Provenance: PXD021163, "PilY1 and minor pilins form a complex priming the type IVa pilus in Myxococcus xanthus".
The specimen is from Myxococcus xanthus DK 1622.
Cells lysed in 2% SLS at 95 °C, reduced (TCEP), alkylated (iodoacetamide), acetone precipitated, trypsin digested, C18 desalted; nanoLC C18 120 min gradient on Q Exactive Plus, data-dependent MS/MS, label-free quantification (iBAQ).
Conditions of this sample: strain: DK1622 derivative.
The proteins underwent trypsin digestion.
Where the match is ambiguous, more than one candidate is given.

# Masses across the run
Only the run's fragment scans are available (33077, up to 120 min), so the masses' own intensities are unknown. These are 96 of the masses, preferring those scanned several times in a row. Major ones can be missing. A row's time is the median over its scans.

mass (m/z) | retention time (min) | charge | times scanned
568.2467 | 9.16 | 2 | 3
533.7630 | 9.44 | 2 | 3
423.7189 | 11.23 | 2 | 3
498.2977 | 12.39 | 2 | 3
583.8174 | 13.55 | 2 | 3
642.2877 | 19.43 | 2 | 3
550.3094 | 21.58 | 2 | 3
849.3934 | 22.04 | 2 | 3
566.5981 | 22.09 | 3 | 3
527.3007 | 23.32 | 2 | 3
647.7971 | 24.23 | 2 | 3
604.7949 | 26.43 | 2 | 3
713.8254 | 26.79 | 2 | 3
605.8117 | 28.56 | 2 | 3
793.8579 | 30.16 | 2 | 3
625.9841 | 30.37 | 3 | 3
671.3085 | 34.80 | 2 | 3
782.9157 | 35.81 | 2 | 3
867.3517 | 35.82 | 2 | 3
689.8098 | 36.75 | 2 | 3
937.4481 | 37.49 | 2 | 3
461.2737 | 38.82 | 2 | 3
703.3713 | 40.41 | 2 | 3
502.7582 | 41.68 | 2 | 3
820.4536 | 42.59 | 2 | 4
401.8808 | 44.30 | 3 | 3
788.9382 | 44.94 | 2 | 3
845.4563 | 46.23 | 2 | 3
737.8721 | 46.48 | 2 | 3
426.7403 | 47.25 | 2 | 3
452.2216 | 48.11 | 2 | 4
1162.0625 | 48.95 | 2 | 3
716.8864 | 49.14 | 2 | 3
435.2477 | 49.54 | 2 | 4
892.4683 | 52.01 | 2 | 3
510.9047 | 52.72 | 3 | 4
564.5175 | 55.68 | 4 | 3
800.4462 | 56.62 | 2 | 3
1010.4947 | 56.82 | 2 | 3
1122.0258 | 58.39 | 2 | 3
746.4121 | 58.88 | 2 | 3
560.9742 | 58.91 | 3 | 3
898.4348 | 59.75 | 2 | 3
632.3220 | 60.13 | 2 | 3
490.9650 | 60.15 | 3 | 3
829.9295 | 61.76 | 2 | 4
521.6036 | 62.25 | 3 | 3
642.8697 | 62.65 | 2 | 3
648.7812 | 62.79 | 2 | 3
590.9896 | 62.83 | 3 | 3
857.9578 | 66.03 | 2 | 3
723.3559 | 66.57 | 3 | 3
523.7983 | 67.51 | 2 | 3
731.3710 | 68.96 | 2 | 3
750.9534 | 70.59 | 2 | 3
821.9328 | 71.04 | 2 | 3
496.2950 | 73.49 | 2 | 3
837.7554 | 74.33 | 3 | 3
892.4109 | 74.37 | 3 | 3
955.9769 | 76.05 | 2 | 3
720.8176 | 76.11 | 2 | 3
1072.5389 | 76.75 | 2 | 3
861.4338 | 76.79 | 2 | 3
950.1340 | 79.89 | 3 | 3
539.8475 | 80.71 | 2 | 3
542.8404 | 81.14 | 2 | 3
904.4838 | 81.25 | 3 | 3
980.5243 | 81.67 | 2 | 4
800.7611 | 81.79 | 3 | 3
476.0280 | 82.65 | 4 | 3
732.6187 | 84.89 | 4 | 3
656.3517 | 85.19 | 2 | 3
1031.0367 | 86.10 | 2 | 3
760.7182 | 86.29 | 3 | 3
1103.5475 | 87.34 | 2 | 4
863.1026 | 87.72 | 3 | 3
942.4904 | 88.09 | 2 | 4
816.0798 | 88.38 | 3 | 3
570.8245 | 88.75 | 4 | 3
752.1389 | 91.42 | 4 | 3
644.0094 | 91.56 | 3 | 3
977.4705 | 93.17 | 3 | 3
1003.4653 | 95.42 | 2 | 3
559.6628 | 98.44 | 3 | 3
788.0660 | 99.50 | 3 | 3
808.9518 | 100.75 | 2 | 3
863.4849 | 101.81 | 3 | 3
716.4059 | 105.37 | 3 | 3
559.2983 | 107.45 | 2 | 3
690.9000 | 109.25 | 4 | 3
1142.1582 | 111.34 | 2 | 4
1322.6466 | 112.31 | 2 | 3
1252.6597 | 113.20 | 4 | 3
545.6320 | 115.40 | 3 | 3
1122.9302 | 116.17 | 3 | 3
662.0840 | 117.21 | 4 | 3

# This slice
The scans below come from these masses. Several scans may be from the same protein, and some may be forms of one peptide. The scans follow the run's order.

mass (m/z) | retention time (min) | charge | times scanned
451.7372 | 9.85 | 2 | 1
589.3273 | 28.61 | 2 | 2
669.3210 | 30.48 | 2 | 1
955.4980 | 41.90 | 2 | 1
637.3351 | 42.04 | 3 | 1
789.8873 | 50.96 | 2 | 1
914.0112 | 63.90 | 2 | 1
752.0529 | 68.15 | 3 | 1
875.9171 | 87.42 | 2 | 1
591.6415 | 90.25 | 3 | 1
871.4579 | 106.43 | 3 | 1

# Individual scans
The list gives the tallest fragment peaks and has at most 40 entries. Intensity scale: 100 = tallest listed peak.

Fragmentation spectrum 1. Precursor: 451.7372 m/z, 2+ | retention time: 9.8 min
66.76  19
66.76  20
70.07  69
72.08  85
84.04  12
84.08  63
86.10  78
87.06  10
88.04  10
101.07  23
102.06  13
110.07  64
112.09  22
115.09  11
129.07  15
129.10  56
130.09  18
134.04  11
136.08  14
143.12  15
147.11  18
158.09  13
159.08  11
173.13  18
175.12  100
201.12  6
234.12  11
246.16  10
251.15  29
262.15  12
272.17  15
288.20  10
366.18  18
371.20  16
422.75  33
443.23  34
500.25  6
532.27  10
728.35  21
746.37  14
Rank 1: RVDELDR 90% or DVREVER 5%
From: Tetratricopeptide repeat protein (MXAN_1923, Q1DB06)
Peak labels, assuming the first:
72.08,imm V
84.04,imm E-18
86.10,imm L/I
88.04,imm D
102.06,imm E
112.09,imm R-17
158.09,y1-17
175.12,y1
371.20,b3
443.23,prec-17^2+
500.25,b4
532.27,y4
728.35,b6
746.37,y6

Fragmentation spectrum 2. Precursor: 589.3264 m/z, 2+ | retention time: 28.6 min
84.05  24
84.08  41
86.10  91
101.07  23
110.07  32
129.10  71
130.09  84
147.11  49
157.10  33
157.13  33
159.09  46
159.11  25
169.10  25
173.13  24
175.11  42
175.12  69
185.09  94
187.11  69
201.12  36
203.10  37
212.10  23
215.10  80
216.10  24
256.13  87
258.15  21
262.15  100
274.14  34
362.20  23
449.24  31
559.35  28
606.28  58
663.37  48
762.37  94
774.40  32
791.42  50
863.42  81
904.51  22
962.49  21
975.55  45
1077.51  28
Rank 1: TTAIQTLSSQK 99%
From: Tetratricopeptide repeat protein (MXAN_1923, Q1DB06)
Peak labels:
84.05,imm Q-17
84.08,imm K-17
86.10,imm L/I
101.07,imm Q
129.10,y1-18
130.09,y1-17
147.11,y1
173.13,int(LS-28)
175.11,a2
185.09,b2-18
201.12,int(LS)
203.10,b2
216.10,int(SQ)
256.13,b3-18
258.15,y2-17
274.14,b3
362.20,y3
449.24,y4
663.37,y6
774.40,y7-17
791.42,y7
904.51,y8
975.55,y9

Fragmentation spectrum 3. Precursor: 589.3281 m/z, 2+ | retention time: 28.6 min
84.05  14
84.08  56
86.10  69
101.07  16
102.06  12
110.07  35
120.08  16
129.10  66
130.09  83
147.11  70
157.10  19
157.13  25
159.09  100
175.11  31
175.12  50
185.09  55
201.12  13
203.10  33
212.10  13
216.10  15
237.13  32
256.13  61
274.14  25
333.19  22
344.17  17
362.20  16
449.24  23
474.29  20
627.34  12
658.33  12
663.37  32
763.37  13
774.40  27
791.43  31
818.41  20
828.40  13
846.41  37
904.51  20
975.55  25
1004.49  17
Same precursor as scan 2 and at about the same time. Shared peaks include scan 2's b3, y1, y3, y4, y6, y7, y8 and y9.
Rank 1: TTAIQTLSSQK 90%
From: Tetratricopeptide repeat protein (MXAN_1923, Q1DB06)
Peak labels:
84.05,imm Q-17
84.08,imm K-17
86.10,imm L/I
101.07,imm Q
129.10,y1-18
130.09,y1-17
147.11,y1
175.11,a2
185.09,b2-18
201.12,int(LS)
203.10,b2
216.10,int(SQ)
256.13,b3-18
274.14,b3
362.20,y3
449.24,y4
663.37,y6
774.40,y7-17
791.43,y7
904.51,y8
975.55,y9

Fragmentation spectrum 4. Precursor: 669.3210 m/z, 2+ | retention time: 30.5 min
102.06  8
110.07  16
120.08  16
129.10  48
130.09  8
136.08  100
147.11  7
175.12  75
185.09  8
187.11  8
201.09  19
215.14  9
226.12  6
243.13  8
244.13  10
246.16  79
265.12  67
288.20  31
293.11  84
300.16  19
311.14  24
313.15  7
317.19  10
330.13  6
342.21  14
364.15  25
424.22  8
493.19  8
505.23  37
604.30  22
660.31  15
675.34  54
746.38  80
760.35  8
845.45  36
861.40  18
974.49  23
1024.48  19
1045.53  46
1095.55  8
Rank 1: YEAEVAAVSGDAR 99%
From: Tetratricopeptide repeat protein (MXAN_1923, Q1DB06)
Peak labels:
102.06,imm E
136.08,imm Y
175.12,y1
187.11,int(VS)
201.09,int(EA)
226.12,int(VSG-18)
244.13,int(VSG)
246.16,y2
265.12,a2
293.11,b2
300.16,int(AEV)
330.13,int(EAE)
364.15,b3
493.19,b4
505.23,y5
604.30,y6
660.31,prec-18^2+
675.34,y7
746.38,y8
845.45,y9
974.49,y10
1045.53,y11

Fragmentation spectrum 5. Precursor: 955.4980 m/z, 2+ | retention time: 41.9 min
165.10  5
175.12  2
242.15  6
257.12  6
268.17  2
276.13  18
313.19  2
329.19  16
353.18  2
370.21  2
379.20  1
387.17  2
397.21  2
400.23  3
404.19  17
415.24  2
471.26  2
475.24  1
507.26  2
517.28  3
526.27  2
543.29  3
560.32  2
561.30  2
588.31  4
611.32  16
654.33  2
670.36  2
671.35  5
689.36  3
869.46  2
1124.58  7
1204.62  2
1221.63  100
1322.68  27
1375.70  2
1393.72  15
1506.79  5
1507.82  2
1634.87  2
Rank 1: FQQLATPPSAQAAQAAPGR 99%
From: Tetratricopeptide repeat protein (MXAN_1923, Q1DB06)
Peak labels:
175.12,y1
242.15,int(QL)
257.12,int(QQ)
276.13,b2
313.19,int(QLA)
329.19,y3
353.18,int(PPSA)
370.21,int(QQL)
387.17,b3-17
400.23,y4
404.19,b3
471.26,y5
517.28,b4
526.27,int(PSAQAA)
560.32,a5
588.31,b5
611.32,y13^2+
670.36,y7
671.35,b6-18
689.36,b6
869.46,y9
1124.58,y12
1221.63,y13
1322.68,y14
1375.70,y15-18
1393.72,y15
1506.79,y16
1634.87,y17

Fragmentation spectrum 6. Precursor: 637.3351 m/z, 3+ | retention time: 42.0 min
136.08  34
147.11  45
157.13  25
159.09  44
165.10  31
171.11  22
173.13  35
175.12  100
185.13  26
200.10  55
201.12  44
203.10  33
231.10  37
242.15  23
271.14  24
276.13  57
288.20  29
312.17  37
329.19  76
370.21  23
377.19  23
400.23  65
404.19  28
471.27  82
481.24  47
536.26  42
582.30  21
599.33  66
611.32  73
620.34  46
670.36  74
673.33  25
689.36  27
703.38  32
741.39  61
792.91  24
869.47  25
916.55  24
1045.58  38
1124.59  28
The same neutral mass as scan 5, in a different charge state and at about the same time. Recurring here: that scan's y1, y3, y4, y5, y7, y9, y12 and y13^2+.
Rank 1: FQQLATPPSAQAAQAAPGR 99%
From: Tetratricopeptide repeat protein (MXAN_1923, Q1DB06)
Peak labels:
157.13,int(LA-28)
165.10,y3^2+
175.12,y1
185.13,int(LA)
200.10,int(AQ)
242.15,int(QL)
271.14,int(AQA)
276.13,b2
312.17,y3-17
329.19,y3
370.21,int(QQL)
400.23,y4
404.19,b3
471.27,y5
481.24,int(PPSAQ)
582.30,y6-17
599.33,y6
611.32,y13^2+
670.36,y7
689.36,b6
741.39,y8
869.47,y9
1124.59,y12

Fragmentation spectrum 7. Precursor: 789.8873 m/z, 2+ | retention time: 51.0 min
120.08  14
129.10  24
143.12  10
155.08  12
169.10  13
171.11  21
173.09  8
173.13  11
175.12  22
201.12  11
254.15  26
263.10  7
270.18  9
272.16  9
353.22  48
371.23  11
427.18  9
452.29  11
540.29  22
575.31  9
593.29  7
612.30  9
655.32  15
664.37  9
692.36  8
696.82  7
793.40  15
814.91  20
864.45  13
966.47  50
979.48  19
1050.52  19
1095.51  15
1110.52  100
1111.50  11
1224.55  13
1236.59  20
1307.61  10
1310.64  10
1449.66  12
Rank 1: ATVAGEAWTVTTESR 90%
From: Lipoprotein (MXAN_1965, Q1DAX3)
Peak labels:
155.08,b2-18
173.09,b2
175.12,y1
254.15,b3-18
272.16,b3
593.29,y5
692.36,y6
793.40,y7
979.48,y8
1050.52,y9
1236.59,y11
1307.61,y12
Likely co-fragmented peptide: AVVTVPAYYSEPQR (2+, m/z 790.41): b2 171.11, b3 270.18, b4 371.23, y9 1110.52, y11 1310.64

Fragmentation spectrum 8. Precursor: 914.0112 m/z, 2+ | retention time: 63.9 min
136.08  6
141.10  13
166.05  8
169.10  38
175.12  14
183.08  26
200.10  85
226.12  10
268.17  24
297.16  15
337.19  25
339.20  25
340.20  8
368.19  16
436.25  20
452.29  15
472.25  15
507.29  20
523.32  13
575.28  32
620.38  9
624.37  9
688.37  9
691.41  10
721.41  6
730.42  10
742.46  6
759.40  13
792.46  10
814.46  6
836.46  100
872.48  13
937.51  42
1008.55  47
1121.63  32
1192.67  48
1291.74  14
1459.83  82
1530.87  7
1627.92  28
Rank 1: AQPAPAVALATPGPLPAER 99%
From: Membrane protein (MXAN_5634, Q1D0Q0)
Peak labels:
141.10,int(PA-28)
169.10,int(PA)
175.12,y1
183.08,b2-17
200.10,b2
226.12,int(QP)
268.17,int(PAV)
297.16,b3
337.19,int(PAPA)
339.20,int(APAV)
368.19,b4
436.25,int(PAPAV)
452.29,int(PAVAL)
472.25,y4
507.29,int(PAPAVA)
523.32,int(PAVALA)
730.42,y15^2+
814.46,y17^2+
836.46,y8
937.51,y9
1008.55,y10
1121.63,y11
1192.67,y12
1291.74,y13
1459.83,y15
1530.87,y16
1627.92,y17

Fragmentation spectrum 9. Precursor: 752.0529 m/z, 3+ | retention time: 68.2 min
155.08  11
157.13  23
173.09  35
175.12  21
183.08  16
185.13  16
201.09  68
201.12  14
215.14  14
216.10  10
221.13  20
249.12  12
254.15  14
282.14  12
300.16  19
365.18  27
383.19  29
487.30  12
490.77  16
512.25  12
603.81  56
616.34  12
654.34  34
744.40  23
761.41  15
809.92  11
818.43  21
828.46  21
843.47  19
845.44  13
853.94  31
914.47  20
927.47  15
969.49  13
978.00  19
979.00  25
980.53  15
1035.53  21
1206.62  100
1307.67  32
Rank 1: EAVTFANTLTPEHVQELAQR 99%
From: Membrane protein (MXAN_5634, Q1D0Q0)
Peak labels:
157.13,int(LA-28)
173.09,a2
175.12,y1
183.08,b2-18
185.13,int(LA)
201.09,b2
201.12,int(VT)
215.14,int(TL)
216.10,int(NT)
221.13,int(TF-28)
249.12,int(TF)
282.14,b3-18
300.16,b3
383.19,b4-18
487.30,y4
490.77,y8^2+
603.81,y10^2+
616.34,y5
654.34,y11^2+
744.40,y6
761.41,y13^2+
809.92,y14-17^2+
818.43,y14^2+
843.47,y7
845.44,y15-17^2+
853.94,y15^2+
927.47,y16^2+
969.49,y17-17^2+
978.00,y17^2+
980.53,y8
1206.62,y10
1307.67,y11

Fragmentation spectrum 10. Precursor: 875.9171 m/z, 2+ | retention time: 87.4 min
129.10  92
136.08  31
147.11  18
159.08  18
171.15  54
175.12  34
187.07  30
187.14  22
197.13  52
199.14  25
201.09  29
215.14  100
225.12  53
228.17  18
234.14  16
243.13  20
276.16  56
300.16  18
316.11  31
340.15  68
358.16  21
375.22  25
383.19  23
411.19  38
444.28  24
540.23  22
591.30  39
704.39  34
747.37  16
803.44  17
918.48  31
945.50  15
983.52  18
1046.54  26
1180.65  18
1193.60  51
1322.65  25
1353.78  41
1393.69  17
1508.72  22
Rank 1: ELDAEFQDVLSEVKE 90%
From: Tetratricopeptide repeat protein (MXAN_1923, Q1DB06)
Peak labels:
159.08,int(DA-28)
187.07,int(DA)
201.09,int(AE)
215.14,a2
225.12,b2-18
228.17,int(VK)
243.13,b2
276.16,y2
300.16,int(LDA)
316.11,int(DAE)
340.15,b3-18
358.16,b3
375.22,y3
411.19,b4-18
540.23,b5-18
591.30,y5
704.39,y6
803.44,y7
918.48,y8
1046.54,y9
1193.60,y10
1322.65,y11
1393.69,y12
1508.72,y13

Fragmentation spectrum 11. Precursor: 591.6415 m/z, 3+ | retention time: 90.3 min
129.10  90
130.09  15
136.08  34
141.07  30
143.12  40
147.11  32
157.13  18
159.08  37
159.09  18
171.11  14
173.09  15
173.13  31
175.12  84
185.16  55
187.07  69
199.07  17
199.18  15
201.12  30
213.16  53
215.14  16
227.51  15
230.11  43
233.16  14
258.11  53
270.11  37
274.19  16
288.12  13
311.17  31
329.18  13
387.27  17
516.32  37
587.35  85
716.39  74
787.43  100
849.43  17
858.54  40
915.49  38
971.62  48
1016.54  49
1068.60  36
Rank 1: ADAVDTALTQAEAELVR 99%
From: Tetratricopeptide repeat protein (MXAN_1923, Q1DB06)
Peak labels:
143.12,int(AV-28)
159.08,a2
171.11,int(AV)
173.09,int(TA)
175.12,y1
185.16,int(LV-28)
187.07,b2
213.16,int(LV)
215.14,int(LT)
230.11,a3
258.11,b3
270.11,int(DTA-18)
274.19,y2
288.12,int(DTA)
387.27,y3
516.32,y4
587.35,y5
716.39,y6
787.43,y7
915.49,y8
1016.54,y9

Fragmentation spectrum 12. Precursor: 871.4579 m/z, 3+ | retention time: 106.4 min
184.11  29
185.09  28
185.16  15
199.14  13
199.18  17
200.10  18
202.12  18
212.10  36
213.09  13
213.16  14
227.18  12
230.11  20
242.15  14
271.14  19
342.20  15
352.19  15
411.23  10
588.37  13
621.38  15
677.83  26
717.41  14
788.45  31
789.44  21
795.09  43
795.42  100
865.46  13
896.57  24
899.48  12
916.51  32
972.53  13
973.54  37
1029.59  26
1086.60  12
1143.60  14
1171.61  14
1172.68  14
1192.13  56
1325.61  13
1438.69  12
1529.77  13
Rank 1: QTPPDEEREFLLQLQAEVQTLK 90%
From: Tetratricopeptide repeat protein (MXAN_1923, Q1DB06)
Peak labels:
202.12,a2
212.10,b2-18
213.09,b2-17
230.11,b2
588.37,y5
717.41,y6
788.45,y7
795.09,y20^3+
795.42,y20^3+ 13C
865.46,prec-18^3+
899.48,y8-17
916.51,y8
1029.59,y9
1143.60,y19^2+
1192.13,y20^2+
1325.61,b11-17
1438.69,b12-17

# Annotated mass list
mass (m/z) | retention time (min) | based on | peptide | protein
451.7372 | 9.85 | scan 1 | RVDELDR | Tetratricopeptide repeat protein (Q1DB06)
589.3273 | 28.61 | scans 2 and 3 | TTAIQTLSSQK | Tetratricopeptide repeat protein (Q1DB06)
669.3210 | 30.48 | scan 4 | YEAEVAAVSGDAR | Tetratricopeptide repeat protein (Q1DB06)
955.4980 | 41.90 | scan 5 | FQQLATPPSAQAAQAAPGR | Tetratricopeptide repeat protein (Q1DB06)
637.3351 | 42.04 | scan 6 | FQQLATPPSAQAAQAAPGR | Tetratricopeptide repeat protein (Q1DB06)
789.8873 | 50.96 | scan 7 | ATVAGEAWTVTTESR | Lipoprotein (Q1DAX3)
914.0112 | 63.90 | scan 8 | AQPAPAVALATPGPLPAER | Membrane protein (Q1D0Q0)
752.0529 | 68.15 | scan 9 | EAVTFANTLTPEHVQELAQR | Membrane protein (Q1D0Q0)
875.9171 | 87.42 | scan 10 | ELDAEFQDVLSEVKE | Tetratricopeptide repeat protein (Q1DB06)
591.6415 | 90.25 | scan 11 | ADAVDTALTQAEAELVR | Tetratricopeptide repeat protein (Q1DB06)
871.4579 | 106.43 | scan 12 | QTPPDEEREFLLQLQAEVQTLK | Tetratricopeptide repeat protein (Q1DB06)

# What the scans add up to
- Scans 1, 2, 3, 4, 5, 6, 10, 11 and 12: 7 peptides of Tetratricopeptide repeat protein (MXAN_1923, Q1DB06). These scans cover residues 252-270, 491-507, 559-565, 596-617, 726-738, 779-789 and 795-809 of its 809 residues.
- Scans 8 and 9: 2 peptides of Membrane protein (MXAN_5634, Q1D0Q0). These scans cover residues 123-142 and 401-419 of its 424 residues.